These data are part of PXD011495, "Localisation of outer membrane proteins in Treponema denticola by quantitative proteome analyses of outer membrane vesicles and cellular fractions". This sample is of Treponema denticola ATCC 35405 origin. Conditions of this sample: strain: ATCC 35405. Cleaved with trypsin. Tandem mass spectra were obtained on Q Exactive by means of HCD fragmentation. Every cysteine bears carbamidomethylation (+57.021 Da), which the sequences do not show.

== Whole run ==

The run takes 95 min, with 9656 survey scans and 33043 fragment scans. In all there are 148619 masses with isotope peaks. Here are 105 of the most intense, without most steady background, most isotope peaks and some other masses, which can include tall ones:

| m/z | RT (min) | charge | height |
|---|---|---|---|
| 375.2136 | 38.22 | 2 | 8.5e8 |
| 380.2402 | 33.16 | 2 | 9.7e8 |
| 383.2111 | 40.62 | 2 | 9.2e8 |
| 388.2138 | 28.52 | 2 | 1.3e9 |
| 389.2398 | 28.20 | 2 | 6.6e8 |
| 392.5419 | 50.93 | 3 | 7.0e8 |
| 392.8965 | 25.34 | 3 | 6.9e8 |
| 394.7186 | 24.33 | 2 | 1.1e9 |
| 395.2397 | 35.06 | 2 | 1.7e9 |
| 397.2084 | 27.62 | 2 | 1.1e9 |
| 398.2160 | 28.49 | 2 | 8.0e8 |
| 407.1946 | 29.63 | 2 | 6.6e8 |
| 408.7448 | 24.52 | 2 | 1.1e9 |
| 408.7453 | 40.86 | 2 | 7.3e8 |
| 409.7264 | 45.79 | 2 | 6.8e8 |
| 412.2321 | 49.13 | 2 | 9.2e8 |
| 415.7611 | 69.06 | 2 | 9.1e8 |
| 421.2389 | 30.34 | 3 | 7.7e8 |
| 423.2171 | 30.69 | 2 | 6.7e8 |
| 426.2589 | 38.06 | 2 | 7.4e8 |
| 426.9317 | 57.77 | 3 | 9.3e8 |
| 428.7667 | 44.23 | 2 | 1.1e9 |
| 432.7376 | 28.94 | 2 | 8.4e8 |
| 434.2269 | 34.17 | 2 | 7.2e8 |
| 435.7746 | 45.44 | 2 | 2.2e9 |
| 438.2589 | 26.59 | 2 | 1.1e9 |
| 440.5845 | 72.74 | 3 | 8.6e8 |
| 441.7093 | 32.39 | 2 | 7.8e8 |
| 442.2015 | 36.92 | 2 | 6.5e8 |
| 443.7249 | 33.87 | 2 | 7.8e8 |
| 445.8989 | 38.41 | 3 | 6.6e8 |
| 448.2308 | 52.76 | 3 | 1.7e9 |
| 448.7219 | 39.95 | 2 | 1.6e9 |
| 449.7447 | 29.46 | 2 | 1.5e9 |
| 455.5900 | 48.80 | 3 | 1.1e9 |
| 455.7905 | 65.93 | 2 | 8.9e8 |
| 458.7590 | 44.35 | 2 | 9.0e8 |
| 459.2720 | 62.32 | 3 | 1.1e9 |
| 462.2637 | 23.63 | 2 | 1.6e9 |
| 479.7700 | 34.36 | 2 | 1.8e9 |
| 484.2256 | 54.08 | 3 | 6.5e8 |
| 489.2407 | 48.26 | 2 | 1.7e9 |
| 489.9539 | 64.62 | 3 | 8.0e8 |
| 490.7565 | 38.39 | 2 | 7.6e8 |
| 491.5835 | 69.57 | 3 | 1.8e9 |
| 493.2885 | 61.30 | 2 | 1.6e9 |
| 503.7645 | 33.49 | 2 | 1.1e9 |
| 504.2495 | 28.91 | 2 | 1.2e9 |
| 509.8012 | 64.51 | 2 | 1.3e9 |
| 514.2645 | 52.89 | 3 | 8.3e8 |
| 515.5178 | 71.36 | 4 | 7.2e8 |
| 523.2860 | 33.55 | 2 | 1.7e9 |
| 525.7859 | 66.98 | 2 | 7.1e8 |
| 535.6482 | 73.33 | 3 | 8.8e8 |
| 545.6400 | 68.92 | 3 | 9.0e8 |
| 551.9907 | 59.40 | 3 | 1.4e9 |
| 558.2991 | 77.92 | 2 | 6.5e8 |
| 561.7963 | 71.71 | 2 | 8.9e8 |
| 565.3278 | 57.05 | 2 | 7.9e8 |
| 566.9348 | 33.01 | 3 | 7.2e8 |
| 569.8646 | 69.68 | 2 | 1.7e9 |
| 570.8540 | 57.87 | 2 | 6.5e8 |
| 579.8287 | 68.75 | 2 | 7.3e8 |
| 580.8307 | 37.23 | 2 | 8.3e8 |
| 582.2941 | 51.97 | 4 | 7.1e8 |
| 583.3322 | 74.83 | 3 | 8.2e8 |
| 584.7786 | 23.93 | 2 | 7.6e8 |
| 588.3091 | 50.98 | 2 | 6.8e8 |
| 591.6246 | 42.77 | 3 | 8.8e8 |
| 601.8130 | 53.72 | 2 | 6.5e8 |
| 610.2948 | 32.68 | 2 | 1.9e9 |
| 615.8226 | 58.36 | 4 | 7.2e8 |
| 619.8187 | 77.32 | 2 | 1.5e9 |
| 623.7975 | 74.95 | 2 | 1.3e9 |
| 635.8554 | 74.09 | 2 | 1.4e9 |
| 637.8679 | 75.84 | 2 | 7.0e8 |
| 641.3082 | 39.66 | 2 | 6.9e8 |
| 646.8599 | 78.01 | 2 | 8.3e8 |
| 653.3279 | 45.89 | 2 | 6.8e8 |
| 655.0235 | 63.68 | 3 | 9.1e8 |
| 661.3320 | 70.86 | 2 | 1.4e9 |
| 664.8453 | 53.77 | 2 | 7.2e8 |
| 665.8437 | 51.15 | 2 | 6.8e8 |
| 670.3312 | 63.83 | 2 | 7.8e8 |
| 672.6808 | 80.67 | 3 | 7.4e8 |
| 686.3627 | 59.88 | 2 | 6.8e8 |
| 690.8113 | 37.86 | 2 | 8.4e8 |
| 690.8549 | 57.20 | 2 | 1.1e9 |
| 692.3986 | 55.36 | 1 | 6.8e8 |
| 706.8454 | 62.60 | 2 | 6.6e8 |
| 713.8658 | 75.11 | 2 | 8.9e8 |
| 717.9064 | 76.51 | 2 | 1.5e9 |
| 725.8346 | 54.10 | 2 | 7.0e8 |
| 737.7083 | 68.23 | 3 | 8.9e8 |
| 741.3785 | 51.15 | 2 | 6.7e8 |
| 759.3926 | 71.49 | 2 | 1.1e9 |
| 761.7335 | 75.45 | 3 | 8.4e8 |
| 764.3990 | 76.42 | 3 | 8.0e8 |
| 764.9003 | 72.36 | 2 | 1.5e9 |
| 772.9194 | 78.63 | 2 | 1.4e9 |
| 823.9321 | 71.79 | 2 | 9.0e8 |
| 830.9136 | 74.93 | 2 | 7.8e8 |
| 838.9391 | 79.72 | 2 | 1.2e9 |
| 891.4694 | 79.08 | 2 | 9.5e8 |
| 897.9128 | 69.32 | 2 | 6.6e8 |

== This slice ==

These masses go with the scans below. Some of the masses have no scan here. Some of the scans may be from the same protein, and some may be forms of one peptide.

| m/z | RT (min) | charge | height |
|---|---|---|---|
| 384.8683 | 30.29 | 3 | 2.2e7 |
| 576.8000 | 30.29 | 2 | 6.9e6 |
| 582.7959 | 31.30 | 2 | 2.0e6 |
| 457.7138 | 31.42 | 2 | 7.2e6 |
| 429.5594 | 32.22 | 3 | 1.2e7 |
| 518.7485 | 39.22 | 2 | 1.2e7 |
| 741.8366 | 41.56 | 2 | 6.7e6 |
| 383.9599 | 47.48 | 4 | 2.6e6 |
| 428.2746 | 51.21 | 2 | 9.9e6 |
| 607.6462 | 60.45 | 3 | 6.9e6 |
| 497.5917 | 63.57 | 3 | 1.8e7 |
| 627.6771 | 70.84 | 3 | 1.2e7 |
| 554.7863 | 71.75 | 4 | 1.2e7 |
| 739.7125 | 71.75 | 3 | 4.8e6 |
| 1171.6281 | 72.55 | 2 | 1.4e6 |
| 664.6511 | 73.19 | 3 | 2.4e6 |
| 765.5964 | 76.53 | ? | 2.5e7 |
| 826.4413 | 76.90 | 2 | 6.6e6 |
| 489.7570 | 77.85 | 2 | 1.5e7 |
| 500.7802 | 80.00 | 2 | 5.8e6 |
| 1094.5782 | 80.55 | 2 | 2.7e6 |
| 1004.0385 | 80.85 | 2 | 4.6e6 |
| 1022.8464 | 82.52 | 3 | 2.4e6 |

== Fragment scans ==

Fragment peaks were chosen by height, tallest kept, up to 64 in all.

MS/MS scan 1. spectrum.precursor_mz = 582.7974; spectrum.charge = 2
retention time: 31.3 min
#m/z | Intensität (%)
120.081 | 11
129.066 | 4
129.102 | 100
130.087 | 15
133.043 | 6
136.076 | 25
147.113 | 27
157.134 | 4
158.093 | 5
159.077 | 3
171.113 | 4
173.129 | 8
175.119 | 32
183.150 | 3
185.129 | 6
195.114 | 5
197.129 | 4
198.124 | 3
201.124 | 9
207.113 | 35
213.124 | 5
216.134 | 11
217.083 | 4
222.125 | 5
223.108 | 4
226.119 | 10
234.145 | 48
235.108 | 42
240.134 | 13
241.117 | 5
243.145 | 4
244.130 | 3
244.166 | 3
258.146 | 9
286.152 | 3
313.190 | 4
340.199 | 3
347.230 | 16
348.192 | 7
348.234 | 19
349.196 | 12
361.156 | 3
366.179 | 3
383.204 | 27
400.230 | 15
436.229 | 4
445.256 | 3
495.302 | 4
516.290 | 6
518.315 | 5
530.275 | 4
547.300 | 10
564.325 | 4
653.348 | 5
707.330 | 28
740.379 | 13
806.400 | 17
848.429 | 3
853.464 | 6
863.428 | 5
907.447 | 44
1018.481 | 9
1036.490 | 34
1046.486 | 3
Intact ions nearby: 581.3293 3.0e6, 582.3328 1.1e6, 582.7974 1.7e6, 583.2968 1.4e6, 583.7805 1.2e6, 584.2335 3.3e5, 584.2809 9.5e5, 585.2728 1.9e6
What each peak is: 175.119 -> y1, 400.230 -> y3, 547.300 -> y4, 707.330 -> y5, 806.400 -> y6, 907.447 -> y7, 1036.490 -> y8, 258.146 -> b2, 158.093 -> y1-NH3, 286.152 -> y2-NH3, 383.204 -> y3-NH3, 530.275 -> y4-NH3, 1018.481 -> y8-H2O, 240.134 -> b2-H2O, 241.117 -> b2-NH3, 361.156 -> TVC internal, 120.081 -> immonium F, 133.043 -> immonium C(cam)
Proposed peptide: KETVCFPQR
Estimated probability: 0.99
Protein: Carboxylesterase family protein (TDE_0521, Q73QC2)

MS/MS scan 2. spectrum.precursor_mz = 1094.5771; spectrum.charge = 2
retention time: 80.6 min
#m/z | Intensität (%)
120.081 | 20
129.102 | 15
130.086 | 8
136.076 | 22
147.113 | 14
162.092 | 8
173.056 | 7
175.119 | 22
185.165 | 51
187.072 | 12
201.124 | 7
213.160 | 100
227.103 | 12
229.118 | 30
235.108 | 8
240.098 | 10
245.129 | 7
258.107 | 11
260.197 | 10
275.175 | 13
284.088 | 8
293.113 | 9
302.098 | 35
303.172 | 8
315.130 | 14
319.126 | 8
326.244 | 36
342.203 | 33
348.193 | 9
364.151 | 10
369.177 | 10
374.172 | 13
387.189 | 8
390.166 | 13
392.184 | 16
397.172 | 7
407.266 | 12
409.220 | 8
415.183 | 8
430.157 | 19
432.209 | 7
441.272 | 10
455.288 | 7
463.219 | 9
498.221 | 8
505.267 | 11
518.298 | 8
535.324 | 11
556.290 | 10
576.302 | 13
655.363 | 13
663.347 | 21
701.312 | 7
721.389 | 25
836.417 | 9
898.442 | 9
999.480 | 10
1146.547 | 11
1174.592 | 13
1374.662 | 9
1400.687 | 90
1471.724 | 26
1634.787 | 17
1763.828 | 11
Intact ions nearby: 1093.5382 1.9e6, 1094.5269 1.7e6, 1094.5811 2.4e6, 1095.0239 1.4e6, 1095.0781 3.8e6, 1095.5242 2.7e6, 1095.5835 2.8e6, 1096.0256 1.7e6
What each peak is: 175.119 -> y1, 409.220 -> y3, 556.290 -> y4, 655.363 -> y5, 898.442 -> y7, 1174.592 -> y9, 1400.687 -> y11, 1471.724 -> y12, 1634.787 -> y13, 1763.828 -> y14, 213.160 -> b2, 326.244 -> b3, 185.165 -> a2, 201.124 -> VE-CO internal, 227.103 -> PE internal, 229.118 -> VE internal, 235.108 -> YA internal, 293.113 -> EY internal, 342.203 -> IVE internal, 364.151 -> EYA internal, 374.172 -> VEY-H2O internal, 390.166 -> PEY internal, 392.184 -> VEY internal, 441.272 -> VIVE internal, 463.219 -> VEYA internal, 505.267 -> IVEY internal, 120.081 -> immonium F, 136.076 -> immonium Y
Proposed peptide: LVIVEYAPEYLNEVFAYR
Estimated probability: 0.99
Protein: Acetyltransferase, GNAT family (TDE_0195, Q73R96)

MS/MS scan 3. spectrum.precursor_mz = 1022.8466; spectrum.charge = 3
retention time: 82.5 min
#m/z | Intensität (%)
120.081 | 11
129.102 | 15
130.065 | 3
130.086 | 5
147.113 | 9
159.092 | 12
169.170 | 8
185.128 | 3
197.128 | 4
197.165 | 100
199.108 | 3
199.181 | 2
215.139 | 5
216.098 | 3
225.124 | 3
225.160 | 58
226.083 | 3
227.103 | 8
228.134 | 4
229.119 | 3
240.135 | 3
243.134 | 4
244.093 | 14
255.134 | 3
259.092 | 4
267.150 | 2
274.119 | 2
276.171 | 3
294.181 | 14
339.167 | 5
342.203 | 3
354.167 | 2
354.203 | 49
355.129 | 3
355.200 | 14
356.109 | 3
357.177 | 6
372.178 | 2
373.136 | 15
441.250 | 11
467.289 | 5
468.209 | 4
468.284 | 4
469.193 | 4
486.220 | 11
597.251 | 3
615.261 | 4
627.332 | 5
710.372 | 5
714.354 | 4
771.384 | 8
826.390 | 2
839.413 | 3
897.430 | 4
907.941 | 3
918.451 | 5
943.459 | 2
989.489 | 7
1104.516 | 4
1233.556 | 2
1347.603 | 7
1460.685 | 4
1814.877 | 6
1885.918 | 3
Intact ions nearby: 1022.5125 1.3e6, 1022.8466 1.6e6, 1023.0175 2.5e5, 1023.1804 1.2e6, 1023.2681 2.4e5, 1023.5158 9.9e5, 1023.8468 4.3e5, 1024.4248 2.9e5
What each peak is: none
Proposed peptide: not identified

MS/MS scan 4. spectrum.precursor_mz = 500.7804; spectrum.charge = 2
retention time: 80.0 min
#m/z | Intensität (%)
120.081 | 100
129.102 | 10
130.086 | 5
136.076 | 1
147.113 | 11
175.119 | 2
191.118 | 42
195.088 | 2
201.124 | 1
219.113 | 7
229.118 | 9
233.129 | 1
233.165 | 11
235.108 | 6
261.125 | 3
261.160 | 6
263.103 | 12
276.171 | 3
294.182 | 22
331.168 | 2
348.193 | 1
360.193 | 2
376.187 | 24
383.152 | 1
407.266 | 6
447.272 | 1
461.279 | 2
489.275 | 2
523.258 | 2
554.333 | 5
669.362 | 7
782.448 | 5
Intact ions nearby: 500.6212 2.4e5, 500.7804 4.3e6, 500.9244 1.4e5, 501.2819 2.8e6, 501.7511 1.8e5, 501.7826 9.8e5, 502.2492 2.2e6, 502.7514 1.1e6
What each peak is: 147.113 -> y1, 294.182 -> y2, 407.266 -> y3, 554.333 -> y4, 669.362 -> y5, 782.448 -> y6, 219.113 -> b2, 129.102 -> y1-H2O, 130.086 -> y1-NH3, 276.171 -> y2-H2O, 191.118 -> a2, 201.124 -> ID-CO internal, 229.118 -> ID internal, 233.165 -> FI-CO internal, 235.108 -> DF-CO internal, 261.160 -> FI internal, 263.103 -> DF internal, 376.187 -> FID internal, 489.275 -> IDFL internal, 523.258 -> FIDF internal, 120.081 -> immonium F
Proposed peptide: AFIDFLFK
Estimated probability: 0.99
Protein: Acetyltransferase, GNAT family (TDE_0195, Q73R96)

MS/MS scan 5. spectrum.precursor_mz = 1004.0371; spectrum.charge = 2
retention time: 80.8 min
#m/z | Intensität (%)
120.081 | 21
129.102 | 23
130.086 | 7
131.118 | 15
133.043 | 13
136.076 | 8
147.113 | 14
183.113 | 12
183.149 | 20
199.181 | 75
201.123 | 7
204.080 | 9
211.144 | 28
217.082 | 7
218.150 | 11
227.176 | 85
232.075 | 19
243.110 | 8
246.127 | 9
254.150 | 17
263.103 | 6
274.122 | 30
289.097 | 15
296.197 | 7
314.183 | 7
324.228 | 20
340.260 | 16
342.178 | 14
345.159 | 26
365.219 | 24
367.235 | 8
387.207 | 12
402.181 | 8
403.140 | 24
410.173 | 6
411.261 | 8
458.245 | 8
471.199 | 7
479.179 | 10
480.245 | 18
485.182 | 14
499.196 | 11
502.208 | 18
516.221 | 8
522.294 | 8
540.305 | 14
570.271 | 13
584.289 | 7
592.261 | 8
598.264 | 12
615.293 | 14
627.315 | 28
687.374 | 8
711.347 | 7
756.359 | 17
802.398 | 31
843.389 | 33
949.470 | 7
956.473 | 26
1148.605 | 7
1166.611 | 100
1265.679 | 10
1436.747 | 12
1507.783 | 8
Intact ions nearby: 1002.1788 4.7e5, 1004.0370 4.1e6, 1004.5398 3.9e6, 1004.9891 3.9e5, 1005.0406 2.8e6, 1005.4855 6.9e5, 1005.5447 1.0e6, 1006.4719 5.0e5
What each peak is: 147.113 -> y1, 218.150 -> y2, 365.219 -> y3, 480.245 -> y4, 627.315 -> y5, 756.359 -> y6, 843.389 -> y7, 956.473 -> y8, 1166.611 -> y10, 1265.679 -> y11, 1436.747 -> y13, 1507.783 -> y14, 227.176 -> b2, 340.260 -> b3, 129.102 -> y1-H2O, 130.086 -> y1-NH3, 201.123 -> y2-NH3, 1148.605 -> y10-H2O, 199.181 -> a2, 183.149 -> PI-CO internal, 204.080 -> CA-CO internal, 211.144 -> PI internal, 217.082 -> SE internal, 232.075 -> CA internal, 243.110 -> AGN internal, 246.127 -> LC-CO internal, 263.103 -> FD internal, 274.122 -> LC internal, 289.097 -> CAG internal, 324.228 -> PIL internal, 342.178 -> AGNV internal, 345.159 -> LCA internal, 387.207 -> ILC internal, 402.181 -> LCAG internal, 403.140 -> CAGN internal, 410.173 -> FDF internal, 411.261 -> PILS internal, 458.245 -> ILCA internal, 479.179 -> SEFD internal, 540.305 -> PILSE internal, 687.374 -> PILSEF internal, 120.081 -> immonium F, 133.043 -> immonium C(cam)
Proposed peptide: LILCAGNVPILSEFDFAK
Estimated probability: 0.99
Protein: Carboxylesterase family protein (TDE_0521, Q73QC2)

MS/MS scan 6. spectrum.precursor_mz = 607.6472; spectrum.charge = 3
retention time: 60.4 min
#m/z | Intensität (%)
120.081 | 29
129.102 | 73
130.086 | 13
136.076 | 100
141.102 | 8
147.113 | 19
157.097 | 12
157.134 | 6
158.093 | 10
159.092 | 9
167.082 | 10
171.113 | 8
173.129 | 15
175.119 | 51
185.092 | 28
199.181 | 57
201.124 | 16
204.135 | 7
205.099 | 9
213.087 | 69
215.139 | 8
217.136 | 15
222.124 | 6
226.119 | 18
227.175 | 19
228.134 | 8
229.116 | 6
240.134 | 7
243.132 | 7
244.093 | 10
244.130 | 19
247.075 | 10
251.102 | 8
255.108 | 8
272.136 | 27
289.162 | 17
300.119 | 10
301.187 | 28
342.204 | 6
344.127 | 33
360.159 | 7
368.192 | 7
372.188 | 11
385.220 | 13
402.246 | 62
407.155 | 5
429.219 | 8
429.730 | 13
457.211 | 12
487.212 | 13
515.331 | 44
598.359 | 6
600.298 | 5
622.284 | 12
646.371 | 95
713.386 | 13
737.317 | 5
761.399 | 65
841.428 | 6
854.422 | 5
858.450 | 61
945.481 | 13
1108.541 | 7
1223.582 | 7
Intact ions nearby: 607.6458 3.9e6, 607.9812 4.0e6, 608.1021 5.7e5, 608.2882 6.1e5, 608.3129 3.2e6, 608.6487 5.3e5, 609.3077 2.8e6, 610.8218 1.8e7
What each peak is: 175.119 -> y1, 289.162 -> y2, 402.246 -> y3, 515.331 -> y4, 646.371 -> y5, 761.399 -> y6, 858.450 -> y7, 429.730 -> y7 2+, 945.481 -> y8, 1108.541 -> y9, 1223.582 -> y10, 854.422 -> y14 2+, 227.175 -> b2, 342.204 -> b3, 598.359 -> b5, 713.386 -> b6, 158.093 -> y1-NH3, 272.136 -> y2-NH3, 385.220 -> y3-NH3, 841.428 -> y7-NH3, 199.181 -> a2, 157.097 -> SP-CO internal, 167.082 -> SP-H2O internal, 185.092 -> SP internal, 201.124 -> LD-CO internal, 213.087 -> PD internal, 228.134 -> IN internal, 229.116 -> LD internal, 244.093 -> QD internal, 244.130 -> DK internal, 247.075 -> DM internal, 251.102 -> YS internal, 300.119 -> SPD internal, 344.127 -> PDM internal, 360.159 -> DMI internal, 372.188 -> DKQ internal, 407.155 -> QDY internal, 457.211 -> PDMI internal, 487.212 -> DKQD internal, 136.076 -> immonium Y
Proposed peptide: ILDKQDYSPDMIINR
Estimated probability: 0.99
Protein: Carboxylesterase family protein (TDE_0521, Q73QC2)

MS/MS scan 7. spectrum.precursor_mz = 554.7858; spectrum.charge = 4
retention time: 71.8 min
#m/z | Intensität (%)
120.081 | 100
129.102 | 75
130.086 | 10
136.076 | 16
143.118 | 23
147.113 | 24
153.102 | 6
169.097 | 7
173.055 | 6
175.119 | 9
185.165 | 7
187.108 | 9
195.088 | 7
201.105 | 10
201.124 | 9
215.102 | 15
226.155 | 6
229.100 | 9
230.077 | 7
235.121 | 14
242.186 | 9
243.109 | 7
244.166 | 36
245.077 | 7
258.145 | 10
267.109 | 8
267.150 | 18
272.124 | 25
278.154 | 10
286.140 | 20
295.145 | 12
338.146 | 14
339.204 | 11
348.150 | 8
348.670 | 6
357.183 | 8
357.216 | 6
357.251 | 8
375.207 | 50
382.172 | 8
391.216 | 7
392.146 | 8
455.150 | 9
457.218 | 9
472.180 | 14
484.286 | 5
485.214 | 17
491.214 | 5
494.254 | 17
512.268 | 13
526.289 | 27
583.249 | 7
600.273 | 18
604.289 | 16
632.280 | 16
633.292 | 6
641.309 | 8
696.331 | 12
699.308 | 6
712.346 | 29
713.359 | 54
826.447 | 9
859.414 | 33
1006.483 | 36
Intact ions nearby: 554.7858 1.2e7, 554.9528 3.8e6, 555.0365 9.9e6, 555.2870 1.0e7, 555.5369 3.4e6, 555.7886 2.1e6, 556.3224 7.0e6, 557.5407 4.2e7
What each peak is: 147.113 -> y1, 278.154 -> y2, 375.207 -> y3, 512.268 -> y4, 641.309 -> y5, 712.346 -> y6, 859.414 -> y7, 1006.483 -> y8, 242.186 -> b2, 484.286 -> b5, 713.359 -> b7, 357.183 -> b7 2+, 826.447 -> b8, 129.102 -> y1-H2O, 130.086 -> y1-NH3, 494.254 -> y4-H2O, 339.204 -> b4-NH3, 696.331 -> b7-NH3, 348.670 -> b7-NH3 2+, 173.055 -> DG internal, 187.108 -> VD-CO internal, 201.105 -> PM-CO internal, 215.102 -> VD internal, 229.100 -> PM internal, 230.077 -> ND internal, 235.121 -> HP internal, 243.109 -> QN internal, 267.109 -> EH internal, 267.150 -> FF-CO internal, 272.124 -> VDG internal, 286.140 -> DGI internal, 295.145 -> FF internal, 338.146 -> AEH internal, 485.214 -> FAEH internal, 120.081 -> immonium F
Proposed peptide: LKGGQNDIVDGIFFAEHPMK
Estimated probability: 0.99
Protein: Carboxylesterase family protein (TDE_0521, Q73QC2)

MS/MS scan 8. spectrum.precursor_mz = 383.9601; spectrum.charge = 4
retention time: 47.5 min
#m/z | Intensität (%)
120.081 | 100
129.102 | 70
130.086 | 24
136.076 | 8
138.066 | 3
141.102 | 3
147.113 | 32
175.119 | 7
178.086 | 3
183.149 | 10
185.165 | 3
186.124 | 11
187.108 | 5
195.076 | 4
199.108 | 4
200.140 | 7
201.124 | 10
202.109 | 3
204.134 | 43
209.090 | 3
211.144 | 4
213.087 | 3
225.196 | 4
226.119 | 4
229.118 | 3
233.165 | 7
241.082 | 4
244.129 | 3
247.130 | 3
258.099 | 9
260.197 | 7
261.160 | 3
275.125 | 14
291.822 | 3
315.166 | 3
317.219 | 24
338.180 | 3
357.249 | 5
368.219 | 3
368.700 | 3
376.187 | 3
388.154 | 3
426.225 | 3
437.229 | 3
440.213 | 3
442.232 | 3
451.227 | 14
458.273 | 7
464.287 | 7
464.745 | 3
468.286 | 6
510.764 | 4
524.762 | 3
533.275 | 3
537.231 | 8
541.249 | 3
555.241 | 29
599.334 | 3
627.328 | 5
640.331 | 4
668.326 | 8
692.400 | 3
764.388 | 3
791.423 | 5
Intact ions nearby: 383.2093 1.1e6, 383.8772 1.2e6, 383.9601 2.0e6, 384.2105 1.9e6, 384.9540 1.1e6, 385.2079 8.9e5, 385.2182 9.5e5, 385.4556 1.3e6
What each peak is: 147.113 -> y1, 260.197 -> y2, 357.249 -> y3, 275.125 -> b2, 138.066 -> b2 2+, 338.180 -> b5 2+, 451.227 -> b7 2+, 524.762 -> b8 2+, 129.102 -> y1-H2O, 130.086 -> y1-NH3, 468.286 -> y4-NH3, 388.154 -> b3-H2O, 247.130 -> a2, 120.081 -> immonium F
Proposed peptide: HHMLRPEFQPLK
Estimated probability: 0.99
Protein: Carboxylesterase family protein (TDE_0521, Q73QC2)

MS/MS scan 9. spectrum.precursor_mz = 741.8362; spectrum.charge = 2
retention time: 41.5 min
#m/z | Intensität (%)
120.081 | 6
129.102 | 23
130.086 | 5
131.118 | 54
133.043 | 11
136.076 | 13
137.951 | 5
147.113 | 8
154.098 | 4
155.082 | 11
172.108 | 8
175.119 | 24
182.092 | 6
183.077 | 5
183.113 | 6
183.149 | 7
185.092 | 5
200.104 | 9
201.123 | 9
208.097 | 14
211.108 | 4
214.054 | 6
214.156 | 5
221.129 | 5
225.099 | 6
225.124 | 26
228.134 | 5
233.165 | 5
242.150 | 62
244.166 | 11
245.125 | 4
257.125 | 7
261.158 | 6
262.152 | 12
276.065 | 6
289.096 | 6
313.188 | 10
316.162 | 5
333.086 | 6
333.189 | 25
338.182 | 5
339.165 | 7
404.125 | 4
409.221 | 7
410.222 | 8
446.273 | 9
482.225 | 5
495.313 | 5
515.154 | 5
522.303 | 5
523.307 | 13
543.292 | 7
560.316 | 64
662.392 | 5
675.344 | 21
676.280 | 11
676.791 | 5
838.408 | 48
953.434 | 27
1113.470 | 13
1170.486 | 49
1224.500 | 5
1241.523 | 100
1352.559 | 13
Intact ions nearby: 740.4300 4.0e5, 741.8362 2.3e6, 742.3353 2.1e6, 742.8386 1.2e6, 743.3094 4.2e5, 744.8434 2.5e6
What each peak is: 175.119 -> y1, 262.152 -> y2, 333.189 -> y3, 446.273 -> y4, 560.316 -> y5, 675.344 -> y6, 838.408 -> y7, 953.434 -> y8, 1113.470 -> y9, 1170.486 -> y10, 1241.523 -> y11, 242.150 -> b2, 313.188 -> b3, 245.125 -> y2-NH3, 316.162 -> y3-NH3, 543.292 -> y5-NH3, 1224.500 -> y11-NH3, 1352.559 -> y12-NH3, 225.124 -> b2-NH3, 214.156 -> a2, 172.108 -> QA-CO internal, 200.104 -> QA internal, 228.134 -> NI internal, 257.125 -> QAG internal, 276.065 -> CD internal, 289.096 -> AGC internal, 333.086 -> GCD internal, 404.125 -> AGCD internal, 133.043 -> immonium C(cam), 136.076 -> immonium Y
Proposed peptide: IQAGCDYDNIASR
Estimated probability: 0.99
Protein: Acetyltransferase, GNAT family (TDE_0195, Q73R96)

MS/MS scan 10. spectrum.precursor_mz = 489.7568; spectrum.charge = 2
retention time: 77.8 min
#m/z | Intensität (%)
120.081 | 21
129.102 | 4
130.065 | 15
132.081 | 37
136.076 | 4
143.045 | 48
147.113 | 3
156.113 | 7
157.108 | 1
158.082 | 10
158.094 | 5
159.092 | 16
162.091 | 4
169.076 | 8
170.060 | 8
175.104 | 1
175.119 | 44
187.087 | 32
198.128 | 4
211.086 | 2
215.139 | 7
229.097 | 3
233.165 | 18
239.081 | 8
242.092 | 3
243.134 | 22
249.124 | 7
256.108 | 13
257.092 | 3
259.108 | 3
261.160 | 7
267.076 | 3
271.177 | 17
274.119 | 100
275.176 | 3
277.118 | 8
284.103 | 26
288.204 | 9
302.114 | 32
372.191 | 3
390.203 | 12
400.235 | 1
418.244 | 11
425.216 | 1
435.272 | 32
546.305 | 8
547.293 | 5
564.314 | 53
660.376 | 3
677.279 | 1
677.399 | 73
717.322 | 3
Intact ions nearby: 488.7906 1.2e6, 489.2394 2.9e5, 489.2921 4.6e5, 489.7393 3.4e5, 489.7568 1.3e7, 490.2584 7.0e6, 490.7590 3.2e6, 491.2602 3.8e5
What each peak is: 175.119 -> y1, 288.204 -> y2, 435.272 -> y3, 564.314 -> y4, 677.399 -> y5, 302.114 -> b2, 157.108 -> y1-H2O, 158.094 -> y1-NH3, 271.177 -> y2-NH3, 418.244 -> y3-NH3, 546.305 -> y4-H2O, 547.293 -> y4-NH3, 660.376 -> y5-NH3, 284.103 -> b2-H2O, 274.119 -> a2, 215.139 -> IE-CO internal, 233.165 -> FI-CO internal, 243.134 -> IE internal, 249.124 -> EF-CO internal, 259.108 -> EF-H2O internal, 261.160 -> FI internal, 277.118 -> EF internal, 372.191 -> IEF-H2O internal, 390.203 -> IEF internal, 120.081 -> immonium F, 159.092 -> immonium W
Proposed peptide: DWIEFIR
Estimated probability: 0.99
Protein: Carboxylesterase family protein (TDE_0521, Q73QC2)

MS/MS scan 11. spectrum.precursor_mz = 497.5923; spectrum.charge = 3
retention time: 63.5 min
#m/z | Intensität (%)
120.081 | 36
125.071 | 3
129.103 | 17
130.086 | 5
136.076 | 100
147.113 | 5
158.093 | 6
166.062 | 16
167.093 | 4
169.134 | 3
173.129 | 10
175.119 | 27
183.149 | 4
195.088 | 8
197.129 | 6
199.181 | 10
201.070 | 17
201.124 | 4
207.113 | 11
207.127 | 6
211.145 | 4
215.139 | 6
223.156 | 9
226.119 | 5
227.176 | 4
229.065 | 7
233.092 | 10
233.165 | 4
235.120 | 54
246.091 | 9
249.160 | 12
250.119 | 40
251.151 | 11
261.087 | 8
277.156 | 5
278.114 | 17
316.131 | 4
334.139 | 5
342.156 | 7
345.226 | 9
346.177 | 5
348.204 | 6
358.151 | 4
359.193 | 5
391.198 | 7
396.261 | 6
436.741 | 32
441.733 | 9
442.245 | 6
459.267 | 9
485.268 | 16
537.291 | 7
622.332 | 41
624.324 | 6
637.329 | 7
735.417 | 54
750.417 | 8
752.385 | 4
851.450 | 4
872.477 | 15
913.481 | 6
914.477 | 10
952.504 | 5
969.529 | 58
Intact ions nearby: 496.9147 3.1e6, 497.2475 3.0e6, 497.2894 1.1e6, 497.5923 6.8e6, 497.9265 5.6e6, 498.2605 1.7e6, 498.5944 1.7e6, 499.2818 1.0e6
What each peak is: 175.119 -> y1, 345.226 -> y3, 459.267 -> y4, 622.332 -> y5, 735.417 -> y6, 872.477 -> y7, 436.741 -> y7 2+, 969.529 -> y8, 485.268 -> y8 2+, 246.091 -> b2, 158.093 -> y1-NH3, 442.245 -> y4-NH3, 952.504 -> y8-NH3, 229.065 -> b2-NH3, 183.149 -> IP-CO internal, 211.145 -> IP internal, 223.156 -> HL-CO internal, 235.120 -> PH internal, 249.160 -> YI-CO internal, 250.119 -> NY-CO internal, 251.151 -> HL internal, 277.156 -> YI internal, 278.114 -> NY internal, 348.204 -> IPH internal, 391.198 -> NYI internal, 136.076 -> immonium Y
Proposed peptide: MNYIPHLYNGLR
Estimated probability: 0.99
Protein: Carboxylesterase family protein (TDE_0521, Q73QC2)

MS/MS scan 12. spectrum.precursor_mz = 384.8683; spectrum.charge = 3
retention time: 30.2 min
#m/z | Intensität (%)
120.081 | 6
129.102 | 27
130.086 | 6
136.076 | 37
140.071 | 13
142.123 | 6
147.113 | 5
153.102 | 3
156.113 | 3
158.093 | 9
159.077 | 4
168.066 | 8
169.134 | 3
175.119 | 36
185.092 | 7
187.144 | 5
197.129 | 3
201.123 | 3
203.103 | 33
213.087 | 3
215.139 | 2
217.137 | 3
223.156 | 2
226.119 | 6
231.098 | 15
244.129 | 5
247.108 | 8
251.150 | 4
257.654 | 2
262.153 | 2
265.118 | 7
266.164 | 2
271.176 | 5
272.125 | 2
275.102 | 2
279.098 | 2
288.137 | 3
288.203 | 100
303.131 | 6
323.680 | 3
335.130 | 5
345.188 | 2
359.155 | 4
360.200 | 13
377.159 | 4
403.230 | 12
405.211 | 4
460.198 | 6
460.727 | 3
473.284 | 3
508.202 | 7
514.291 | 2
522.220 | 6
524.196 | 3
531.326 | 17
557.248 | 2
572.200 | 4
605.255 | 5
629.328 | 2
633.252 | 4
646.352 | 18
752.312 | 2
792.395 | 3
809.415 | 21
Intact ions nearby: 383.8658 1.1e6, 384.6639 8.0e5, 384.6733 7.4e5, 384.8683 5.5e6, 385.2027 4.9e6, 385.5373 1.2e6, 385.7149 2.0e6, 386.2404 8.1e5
What each peak is: 175.119 -> y1, 288.203 -> y2, 403.230 -> y3, 531.326 -> y4, 266.164 -> y4 2+, 646.352 -> y5, 323.680 -> y5 2+, 809.415 -> y6, 405.211 -> y6 2+, 215.139 -> b2, 158.093 -> y1-NH3, 271.176 -> y2-NH3, 257.654 -> y4-NH3 2+, 629.328 -> y5-NH3, 792.395 -> y6-NH3, 460.727 -> y7-H2O 2+, 197.129 -> b2-H2O, 187.144 -> a2, 203.103 -> TE-CO internal, 213.087 -> TE-H2O internal, 231.098 -> TE internal, 244.129 -> DK internal, 279.098 -> YD internal, 359.155 -> DKD internal, 522.220 -> YDKD internal, 136.076 -> immonium Y
Proposed peptide: ITEYDKDIR
Estimated probability: 0.99
Protein: Carboxylesterase family protein (TDE_0521, Q73QC2)

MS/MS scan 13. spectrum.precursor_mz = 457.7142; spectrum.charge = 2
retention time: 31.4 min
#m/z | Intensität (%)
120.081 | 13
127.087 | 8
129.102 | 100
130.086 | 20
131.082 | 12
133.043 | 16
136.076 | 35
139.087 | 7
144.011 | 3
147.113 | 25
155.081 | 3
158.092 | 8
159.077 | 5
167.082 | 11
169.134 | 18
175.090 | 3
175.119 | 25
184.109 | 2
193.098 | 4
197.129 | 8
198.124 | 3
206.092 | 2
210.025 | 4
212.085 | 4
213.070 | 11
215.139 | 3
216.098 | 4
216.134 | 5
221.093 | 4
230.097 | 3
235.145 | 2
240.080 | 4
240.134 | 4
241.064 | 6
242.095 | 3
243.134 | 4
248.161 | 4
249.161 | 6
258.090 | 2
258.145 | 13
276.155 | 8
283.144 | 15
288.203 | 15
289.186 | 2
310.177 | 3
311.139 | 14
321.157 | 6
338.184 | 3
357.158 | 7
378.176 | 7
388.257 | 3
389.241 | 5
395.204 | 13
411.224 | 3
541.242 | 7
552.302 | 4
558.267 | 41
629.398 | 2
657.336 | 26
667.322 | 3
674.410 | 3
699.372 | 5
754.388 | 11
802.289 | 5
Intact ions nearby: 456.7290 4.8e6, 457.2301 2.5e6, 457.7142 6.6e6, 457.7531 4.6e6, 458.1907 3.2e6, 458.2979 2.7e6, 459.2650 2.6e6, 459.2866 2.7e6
What each peak is: 175.119 -> y1, 338.184 -> y2, 395.204 -> y3, 558.267 -> y4, 657.336 -> y5, 754.388 -> y6, 258.090 -> b2, 357.158 -> b3, 158.092 -> y1-NH3, 321.157 -> y2-NH3, 378.176 -> y3-NH3, 541.242 -> y4-NH3, 240.080 -> b2-H2O, 133.043 -> a1, 230.097 -> a2, 136.076 -> immonium Y
Proposed peptide: CPVYGYR
Estimated probability: 0.99
Protein: Carboxylesterase family protein (TDE_0521, Q73QC2)
Further peaks fit a co-eluting peptide: SAGAGALVAAK (2+), giving 147.113 -> y1, 159.077 -> b2, 216.098 -> b3, 289.186 -> y3, 388.257 -> y4, 629.398 -> y7

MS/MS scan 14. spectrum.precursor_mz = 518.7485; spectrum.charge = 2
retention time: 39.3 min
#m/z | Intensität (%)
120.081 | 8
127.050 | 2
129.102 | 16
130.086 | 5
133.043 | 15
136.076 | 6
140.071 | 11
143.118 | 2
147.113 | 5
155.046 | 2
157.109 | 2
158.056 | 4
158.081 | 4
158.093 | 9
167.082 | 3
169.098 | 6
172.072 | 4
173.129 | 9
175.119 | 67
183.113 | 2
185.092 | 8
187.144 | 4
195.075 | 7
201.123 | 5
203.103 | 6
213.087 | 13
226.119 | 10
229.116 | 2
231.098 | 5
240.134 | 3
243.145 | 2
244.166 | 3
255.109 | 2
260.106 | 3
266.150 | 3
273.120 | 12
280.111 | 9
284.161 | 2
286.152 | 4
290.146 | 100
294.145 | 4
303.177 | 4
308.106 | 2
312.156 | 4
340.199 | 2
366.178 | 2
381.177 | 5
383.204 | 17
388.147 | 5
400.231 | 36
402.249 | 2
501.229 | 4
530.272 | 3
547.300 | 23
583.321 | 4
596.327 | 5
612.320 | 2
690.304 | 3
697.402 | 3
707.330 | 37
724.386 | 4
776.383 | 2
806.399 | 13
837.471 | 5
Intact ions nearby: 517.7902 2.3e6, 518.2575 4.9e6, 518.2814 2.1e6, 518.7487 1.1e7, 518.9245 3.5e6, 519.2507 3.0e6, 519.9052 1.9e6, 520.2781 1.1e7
Compared with scan 1, this peptide measures about 128.10 Da lighter. The peaks in common include that scan's y1, y3, y4, y5 and y6.
What each peak is: 175.119 -> y1, 303.177 -> y2, 400.231 -> y3, 547.300 -> y4, 707.330 -> y5, 806.399 -> y6, 231.098 -> b2, 157.109 -> y1-H2O, 158.093 -> y1-NH3, 286.152 -> y2-NH3, 383.204 -> y3-NH3, 530.272 -> y4-NH3, 690.304 -> y5-NH3, 213.087 -> b2-H2O, 312.156 -> b3-H2O, 203.103 -> a2, 173.129 -> TV-CO internal, 183.113 -> TV-H2O internal, 201.123 -> TV internal, 226.119 -> PQ internal, 260.106 -> VC internal, 280.111 -> CF-CO internal, 308.106 -> CF internal, 120.081 -> immonium F, 133.043 -> immonium C(cam)
Proposed peptide: ETVCFPQR
Estimated probability: 0.99
Protein: Carboxylesterase family protein (TDE_0521, Q73QC2)

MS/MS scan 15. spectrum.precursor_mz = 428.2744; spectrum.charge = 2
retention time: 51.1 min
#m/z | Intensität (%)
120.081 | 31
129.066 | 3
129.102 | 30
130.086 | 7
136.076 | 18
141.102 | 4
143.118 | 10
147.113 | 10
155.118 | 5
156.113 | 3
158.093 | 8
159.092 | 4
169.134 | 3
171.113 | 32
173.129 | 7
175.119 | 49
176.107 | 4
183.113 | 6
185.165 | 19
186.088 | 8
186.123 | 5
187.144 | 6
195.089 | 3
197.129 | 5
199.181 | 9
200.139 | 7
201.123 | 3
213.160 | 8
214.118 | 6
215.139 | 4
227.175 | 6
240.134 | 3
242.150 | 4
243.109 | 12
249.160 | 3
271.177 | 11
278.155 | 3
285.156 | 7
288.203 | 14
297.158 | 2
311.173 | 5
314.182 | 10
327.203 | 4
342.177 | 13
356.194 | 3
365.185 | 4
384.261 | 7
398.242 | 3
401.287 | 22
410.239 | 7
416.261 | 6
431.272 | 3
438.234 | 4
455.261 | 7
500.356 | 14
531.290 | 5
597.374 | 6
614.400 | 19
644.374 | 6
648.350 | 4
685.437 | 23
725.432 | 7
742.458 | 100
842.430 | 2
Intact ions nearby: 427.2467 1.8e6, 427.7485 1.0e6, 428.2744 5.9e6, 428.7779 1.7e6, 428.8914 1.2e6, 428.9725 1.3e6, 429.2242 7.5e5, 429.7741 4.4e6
What each peak is: 175.119 -> y1, 288.203 -> y2, 401.287 -> y3, 500.356 -> y4, 614.400 -> y5, 685.437 -> y6, 742.458 -> y7, 171.113 -> b2, 242.150 -> b3, 356.194 -> b4, 455.261 -> b5, 158.093 -> y1-NH3, 271.177 -> y2-NH3, 384.261 -> y3-NH3, 597.374 -> y5-NH3, 725.432 -> y7-NH3, 438.234 -> b5-NH3, 143.118 -> a2, 129.066 -> GA internal, 185.165 -> VL-CO internal, 186.088 -> AN internal, 186.123 -> NV-CO internal, 199.181 -> LI-CO internal, 213.160 -> VL internal, 214.118 -> NV internal, 227.175 -> LI internal, 243.109 -> GAN internal, 285.156 -> ANV internal, 327.203 -> NVL internal, 342.177 -> GANV internal, 398.242 -> ANVL internal
Proposed peptide: IGANVLIR
Estimated probability: 0.99
Protein: Phosphopantetheine adenylyltransferase (coaD, Q73MY1)

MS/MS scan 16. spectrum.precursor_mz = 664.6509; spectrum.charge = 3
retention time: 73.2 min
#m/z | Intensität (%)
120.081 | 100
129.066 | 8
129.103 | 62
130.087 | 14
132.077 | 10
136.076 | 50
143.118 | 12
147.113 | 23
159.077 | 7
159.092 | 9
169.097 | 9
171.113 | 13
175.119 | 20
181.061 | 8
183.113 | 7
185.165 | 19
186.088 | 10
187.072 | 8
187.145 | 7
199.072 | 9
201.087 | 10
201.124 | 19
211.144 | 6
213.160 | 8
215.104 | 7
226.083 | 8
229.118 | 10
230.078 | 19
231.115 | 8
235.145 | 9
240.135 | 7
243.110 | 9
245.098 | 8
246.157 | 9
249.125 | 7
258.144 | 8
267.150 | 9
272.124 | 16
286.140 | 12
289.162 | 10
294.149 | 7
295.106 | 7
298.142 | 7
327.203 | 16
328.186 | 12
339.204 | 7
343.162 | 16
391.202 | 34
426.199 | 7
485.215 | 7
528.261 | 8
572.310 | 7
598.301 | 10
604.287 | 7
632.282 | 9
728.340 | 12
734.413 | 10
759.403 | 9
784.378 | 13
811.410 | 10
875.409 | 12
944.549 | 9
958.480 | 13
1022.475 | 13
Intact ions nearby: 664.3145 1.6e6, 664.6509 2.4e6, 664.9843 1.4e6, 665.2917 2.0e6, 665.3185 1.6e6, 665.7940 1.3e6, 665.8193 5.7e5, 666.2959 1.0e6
What each peak is: 147.113 -> y1, 294.149 -> y2, 391.202 -> y3, 528.261 -> y4, 728.340 -> y6, 875.409 -> y7, 1022.475 -> y8, 243.110 -> b3, 129.103 -> y1-H2O, 130.087 -> y1-NH3, 327.203 -> y3-CH4SO, 811.410 -> y7-CH4SO, 958.480 -> y8-CH4SO, 226.083 -> b3-NH3, 272.124 -> VDG internal, 286.140 -> DGI internal, 328.186 -> DIV internal, 343.162 -> NDI internal, 485.215 -> FAEH internal, 120.081 -> immonium F
Proposed peptide: GGQNDIVDGIFFAEHPM(ox)K isolated at M+1
Estimated probability: 0.90
Protein: Carboxylesterase family protein (TDE_0521, Q73QC2)

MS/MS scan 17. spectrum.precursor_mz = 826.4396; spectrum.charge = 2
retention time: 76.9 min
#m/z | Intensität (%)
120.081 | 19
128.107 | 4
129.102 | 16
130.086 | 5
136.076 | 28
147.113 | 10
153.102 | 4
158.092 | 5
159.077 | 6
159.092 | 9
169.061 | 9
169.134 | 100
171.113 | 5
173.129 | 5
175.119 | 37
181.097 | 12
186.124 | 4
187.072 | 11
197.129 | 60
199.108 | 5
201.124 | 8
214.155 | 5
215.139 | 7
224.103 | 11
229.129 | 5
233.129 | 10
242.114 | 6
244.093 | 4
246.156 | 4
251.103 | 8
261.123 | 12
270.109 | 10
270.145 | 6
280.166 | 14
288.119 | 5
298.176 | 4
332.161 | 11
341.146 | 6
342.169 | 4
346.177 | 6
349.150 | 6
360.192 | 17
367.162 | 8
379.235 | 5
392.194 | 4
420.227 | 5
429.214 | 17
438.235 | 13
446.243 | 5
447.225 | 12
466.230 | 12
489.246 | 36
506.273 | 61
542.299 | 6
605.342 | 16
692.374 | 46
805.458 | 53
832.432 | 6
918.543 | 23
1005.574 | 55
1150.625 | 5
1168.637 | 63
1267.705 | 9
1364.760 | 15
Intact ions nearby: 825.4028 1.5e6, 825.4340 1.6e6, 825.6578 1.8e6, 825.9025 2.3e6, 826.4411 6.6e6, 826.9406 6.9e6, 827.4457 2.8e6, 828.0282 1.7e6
What each peak is: 175.119 -> y1, 246.156 -> y2, 506.273 -> y4, 605.342 -> y5, 692.374 -> y6, 805.458 -> y7, 918.543 -> y8, 1005.574 -> y9, 1168.637 -> y10, 1267.705 -> y11, 1364.760 -> y12, 187.072 -> b2, 288.119 -> b3, 158.092 -> y1-NH3, 229.129 -> y2-NH3, 392.194 -> y3-NH3, 489.246 -> y4-NH3, 1150.625 -> y10-H2O, 169.061 -> b2-H2O, 270.109 -> b3-H2O, 367.162 -> b4-H2O, 466.230 -> b5-H2O, 159.077 -> a2, 169.134 -> PV-CO internal, 171.113 -> TP-CO internal, 173.129 -> SI-CO internal, 181.097 -> TP-H2O internal, 197.129 -> PV internal, 199.108 -> TP internal, 201.124 -> SI internal, 233.129 -> PY-CO internal, 251.103 -> YS internal, 261.123 -> PY internal, 280.166 -> TPV-H2O internal, 298.176 -> TPV internal, 332.161 -> PYA internal, 360.192 -> PVY internal, 447.225 -> PVYS internal, 136.076 -> immonium Y
Proposed peptide: EGTPVYSILSVPYAR
Estimated probability: 0.99
Protein: Carboxylesterase family protein (TDE_0521, Q73QC2)

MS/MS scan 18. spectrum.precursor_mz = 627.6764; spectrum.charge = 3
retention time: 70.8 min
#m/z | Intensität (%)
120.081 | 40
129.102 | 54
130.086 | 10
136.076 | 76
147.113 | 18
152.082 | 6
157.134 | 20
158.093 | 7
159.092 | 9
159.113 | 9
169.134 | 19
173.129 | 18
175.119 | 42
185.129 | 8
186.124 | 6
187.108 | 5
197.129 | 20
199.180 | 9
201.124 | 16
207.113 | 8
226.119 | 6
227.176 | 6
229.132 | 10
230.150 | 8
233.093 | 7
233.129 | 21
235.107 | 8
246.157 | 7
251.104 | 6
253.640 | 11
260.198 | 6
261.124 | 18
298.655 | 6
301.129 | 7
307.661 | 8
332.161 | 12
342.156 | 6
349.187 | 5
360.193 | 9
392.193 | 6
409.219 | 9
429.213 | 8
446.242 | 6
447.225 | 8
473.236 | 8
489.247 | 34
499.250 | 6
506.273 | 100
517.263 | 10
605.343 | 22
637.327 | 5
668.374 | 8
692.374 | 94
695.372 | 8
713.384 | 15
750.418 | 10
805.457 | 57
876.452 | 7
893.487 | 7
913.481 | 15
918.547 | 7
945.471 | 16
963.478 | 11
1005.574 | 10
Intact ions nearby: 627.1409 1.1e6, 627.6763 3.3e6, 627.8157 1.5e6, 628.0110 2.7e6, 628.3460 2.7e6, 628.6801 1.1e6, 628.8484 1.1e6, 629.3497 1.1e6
Compared with scan 17, this peptide measures about 229.14 Da heavier. Recurring here: that scan's y1, y2, y4, y5, y6, y7, y8 and y9. Shifted by that mass: that scan's b3 to 517.263 (b5 here).
What each peak is: 175.119 -> y1, 246.157 -> y2, 409.219 -> y3, 506.273 -> y4, 253.640 -> y4 2+, 605.343 -> y5, 692.374 -> y6, 805.457 -> y7, 918.547 -> y8, 1005.574 -> y9, 230.150 -> b2, 517.263 -> b5, 307.661 -> b6 2+, 713.384 -> b7, 876.452 -> b8, 963.478 -> b9, 158.093 -> y1-NH3, 229.132 -> y2-NH3, 392.193 -> y3-NH3, 489.247 -> y4-NH3, 499.250 -> b5-H2O, 298.655 -> b6-H2O 2+, 695.372 -> b7-H2O, 945.471 -> b9-H2O, 473.236 -> b9-H2O 2+, 159.113 -> SV-CO internal, 169.134 -> PV-CO internal, 173.129 -> SI-CO internal, 187.108 -> SV internal, 197.129 -> PV internal, 199.180 -> IL-CO internal, 201.124 -> SI internal, 207.113 -> YA-CO internal, 227.176 -> IL internal, 233.093 -> YS-H2O internal, 233.129 -> PY-CO internal, 235.107 -> YA internal, 251.104 -> YS internal, 261.124 -> PY internal, 332.161 -> PYA internal, 360.193 -> PVY internal, 447.225 -> PVYS internal, 136.076 -> immonium Y
Proposed peptide: TKEGTPVYSILSVPYAR
Estimated probability: 0.99
Protein: Carboxylesterase family protein (TDE_0521, Q73QC2)

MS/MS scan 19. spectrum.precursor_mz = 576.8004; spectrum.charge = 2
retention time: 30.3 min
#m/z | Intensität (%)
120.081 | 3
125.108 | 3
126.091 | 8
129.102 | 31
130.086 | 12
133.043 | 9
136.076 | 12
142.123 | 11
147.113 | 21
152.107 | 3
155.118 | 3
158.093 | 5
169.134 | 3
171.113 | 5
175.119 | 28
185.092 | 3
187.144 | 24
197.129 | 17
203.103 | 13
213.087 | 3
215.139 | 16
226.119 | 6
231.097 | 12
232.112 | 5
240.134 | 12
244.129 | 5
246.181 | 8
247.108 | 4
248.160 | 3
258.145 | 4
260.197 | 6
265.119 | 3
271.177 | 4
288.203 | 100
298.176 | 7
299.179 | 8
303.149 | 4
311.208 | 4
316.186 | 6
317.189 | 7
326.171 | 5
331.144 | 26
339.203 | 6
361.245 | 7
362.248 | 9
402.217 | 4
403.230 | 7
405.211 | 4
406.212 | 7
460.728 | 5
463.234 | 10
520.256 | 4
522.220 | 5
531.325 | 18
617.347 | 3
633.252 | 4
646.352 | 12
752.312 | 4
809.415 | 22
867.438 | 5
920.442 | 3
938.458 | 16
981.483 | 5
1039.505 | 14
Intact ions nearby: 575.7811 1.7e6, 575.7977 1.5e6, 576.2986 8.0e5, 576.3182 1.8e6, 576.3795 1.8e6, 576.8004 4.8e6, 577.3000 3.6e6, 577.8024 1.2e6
Same neutral mass as scan 12, in a different charge state and at about the same time. Shared peaks include that scan's b2, y1, y2, y3, y4, y5, y6 and y6 2+.
What each peak is: 175.119 -> y1, 288.203 -> y2, 403.230 -> y3, 531.325 -> y4, 646.352 -> y5, 809.415 -> y6, 405.211 -> y6 2+, 938.458 -> y7, 1039.505 -> y8, 520.256 -> y8 2+, 215.139 -> b2, 158.093 -> y1-NH3, 271.177 -> y2-NH3, 920.442 -> y7-H2O, 460.728 -> y7-H2O 2+, 197.129 -> b2-H2O, 326.171 -> b3-H2O, 187.144 -> a2, 316.186 -> a3, 203.103 -> TE-CO internal, 213.087 -> TE-H2O internal, 231.097 -> TE internal, 244.129 -> DK internal, 522.220 -> YDKD internal, 136.076 -> immonium Y
Proposed peptide: ITEYDKDIR
Estimated probability: 0.99
Protein: Carboxylesterase family protein (TDE_0521, Q73QC2)

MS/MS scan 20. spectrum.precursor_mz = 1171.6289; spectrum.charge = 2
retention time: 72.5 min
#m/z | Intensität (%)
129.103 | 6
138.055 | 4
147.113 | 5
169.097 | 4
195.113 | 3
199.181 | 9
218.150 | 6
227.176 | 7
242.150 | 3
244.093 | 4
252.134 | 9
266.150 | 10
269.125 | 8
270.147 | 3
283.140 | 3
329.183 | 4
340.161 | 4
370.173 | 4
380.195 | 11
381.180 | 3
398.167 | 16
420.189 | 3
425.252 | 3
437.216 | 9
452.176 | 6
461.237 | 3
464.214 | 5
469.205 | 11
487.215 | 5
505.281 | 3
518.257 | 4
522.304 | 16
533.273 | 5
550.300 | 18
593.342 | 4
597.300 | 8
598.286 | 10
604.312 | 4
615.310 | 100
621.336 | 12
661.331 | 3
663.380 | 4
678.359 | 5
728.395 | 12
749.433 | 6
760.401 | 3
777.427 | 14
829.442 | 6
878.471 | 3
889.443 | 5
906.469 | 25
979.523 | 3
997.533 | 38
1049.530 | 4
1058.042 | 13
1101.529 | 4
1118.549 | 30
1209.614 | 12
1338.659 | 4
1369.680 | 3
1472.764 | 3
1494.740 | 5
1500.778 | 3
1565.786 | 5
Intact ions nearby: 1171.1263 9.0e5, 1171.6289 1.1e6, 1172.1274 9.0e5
What each peak is: none
Proposed peptide: no confident match

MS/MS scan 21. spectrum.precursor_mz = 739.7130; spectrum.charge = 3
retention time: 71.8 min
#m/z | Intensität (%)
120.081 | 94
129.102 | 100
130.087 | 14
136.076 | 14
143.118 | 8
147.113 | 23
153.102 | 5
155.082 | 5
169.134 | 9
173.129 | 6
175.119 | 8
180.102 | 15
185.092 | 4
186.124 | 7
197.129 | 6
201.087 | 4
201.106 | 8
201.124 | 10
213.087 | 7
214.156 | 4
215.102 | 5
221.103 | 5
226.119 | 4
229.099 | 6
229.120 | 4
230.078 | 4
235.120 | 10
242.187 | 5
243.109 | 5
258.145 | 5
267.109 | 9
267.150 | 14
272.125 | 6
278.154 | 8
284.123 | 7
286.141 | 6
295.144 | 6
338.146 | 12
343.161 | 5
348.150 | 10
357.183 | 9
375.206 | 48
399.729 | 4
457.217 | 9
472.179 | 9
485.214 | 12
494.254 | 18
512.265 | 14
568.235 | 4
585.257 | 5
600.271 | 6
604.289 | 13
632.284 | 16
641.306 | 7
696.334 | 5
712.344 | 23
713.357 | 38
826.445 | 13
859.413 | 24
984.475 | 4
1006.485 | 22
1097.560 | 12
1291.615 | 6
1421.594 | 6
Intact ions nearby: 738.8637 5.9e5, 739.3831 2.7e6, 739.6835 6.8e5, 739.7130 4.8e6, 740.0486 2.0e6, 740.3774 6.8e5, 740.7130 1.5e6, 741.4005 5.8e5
What each peak is: 147.113 -> y1, 278.154 -> y2, 375.206 -> y3, 512.265 -> y4, 641.306 -> y5, 712.344 -> y6, 859.413 -> y7, 1006.485 -> y8, 1291.615 -> y11, 242.187 -> b2, 713.357 -> b7, 357.183 -> b7 2+, 826.445 -> b8, 1097.560 -> b11, 129.102 -> y1-H2O, 130.087 -> y1-NH3, 494.254 -> y4-H2O, 696.334 -> b7-NH3, 186.124 -> KG internal, 201.087 -> AE internal, 201.106 -> PM-CO internal, 201.124 -> DI-CO internal, 215.102 -> VD internal, 229.099 -> PM internal, 229.120 -> DI internal, 230.078 -> ND internal, 235.120 -> HP internal, 243.109 -> QN internal, 267.109 -> EH internal, 267.150 -> FF-CO internal, 272.125 -> VDG internal, 286.141 -> DGI internal, 295.144 -> FF internal, 338.146 -> AEH internal, 343.161 -> NDI internal, 485.214 -> FAEH internal, 120.081 -> immonium F
Proposed peptide: LKGGQNDIVDGIFFAEHPMK isolated at M+1
Estimated probability: 0.99
Protein: Carboxylesterase family protein (TDE_0521, Q73QC2)

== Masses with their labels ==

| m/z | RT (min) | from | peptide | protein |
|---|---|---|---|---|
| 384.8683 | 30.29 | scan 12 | ITEYDKDIR | Carboxylesterase family protein (Q73QC2) |
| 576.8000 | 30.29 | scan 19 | ITEYDKDIR | Carboxylesterase family protein (Q73QC2) |
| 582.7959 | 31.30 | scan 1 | KETVCFPQR | Carboxylesterase family protein (Q73QC2) |
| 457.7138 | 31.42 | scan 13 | CPVYGYR | Carboxylesterase family protein (Q73QC2) |
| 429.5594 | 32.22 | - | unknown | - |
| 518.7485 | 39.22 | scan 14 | ETVCFPQR | Carboxylesterase family protein (Q73QC2) |
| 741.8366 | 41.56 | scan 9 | IQAGCDYDNIASR | Acetyltransferase, GNAT family (Q73R96) |
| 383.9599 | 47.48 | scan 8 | HHMLRPEFQPLK | Carboxylesterase family protein (Q73QC2) |
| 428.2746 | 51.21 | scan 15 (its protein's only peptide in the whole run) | IGANVLIR | coaD (rests on one peptide) |
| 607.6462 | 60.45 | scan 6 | ILDKQDYSPDMIINR | Carboxylesterase family protein (Q73QC2) |
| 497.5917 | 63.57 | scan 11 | MNYIPHLYNGLR | Carboxylesterase family protein (Q73QC2) |
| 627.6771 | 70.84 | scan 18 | TKEGTPVYSILSVPYAR | Carboxylesterase family protein (Q73QC2) |
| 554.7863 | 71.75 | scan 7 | LKGGQNDIVDGIFFAEHPMK | Carboxylesterase family protein (Q73QC2) |
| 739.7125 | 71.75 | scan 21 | LKGGQNDIVDGIFFAEHPMK isolated at M+1 | Carboxylesterase family protein (Q73QC2) |
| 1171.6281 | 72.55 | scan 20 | unknown | - |
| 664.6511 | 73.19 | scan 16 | GGQNDIVDGIFFAEHPM(ox)K isolated at M+1 | Carboxylesterase family protein (Q73QC2) |
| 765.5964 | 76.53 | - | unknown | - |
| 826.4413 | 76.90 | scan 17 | EGTPVYSILSVPYAR | Carboxylesterase family protein (Q73QC2) |
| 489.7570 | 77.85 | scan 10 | DWIEFIR | Carboxylesterase family protein (Q73QC2) |
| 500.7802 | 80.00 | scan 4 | AFIDFLFK | Acetyltransferase, GNAT family (Q73R96) |
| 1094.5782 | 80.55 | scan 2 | LVIVEYAPEYLNEVFAYR | Acetyltransferase, GNAT family (Q73R96) |
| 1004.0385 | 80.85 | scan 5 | LILCAGNVPILSEFDFAK | Carboxylesterase family protein (Q73QC2) |
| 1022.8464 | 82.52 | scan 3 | unknown | - |

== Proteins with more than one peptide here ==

- Scans 1, 5, 6, 7, 8, 10, 11, 12, 13, 14, 16, 17, 18, 19 and 21: 13 peptides of Carboxylesterase family protein (TDE_0521, Q73QC2). These scans cover residues 19-35, 44-67, 79-90, 222-239, 268-287, 383-401, 437-443 and 459-467 of its 498 residues.
- Scans 2, 4 and 9: 3 peptides of Acetyltransferase, GNAT family (TDE_0195, Q73R96). These scans cover residues 23-40, 126-133 and 140-152 of its 189 residues.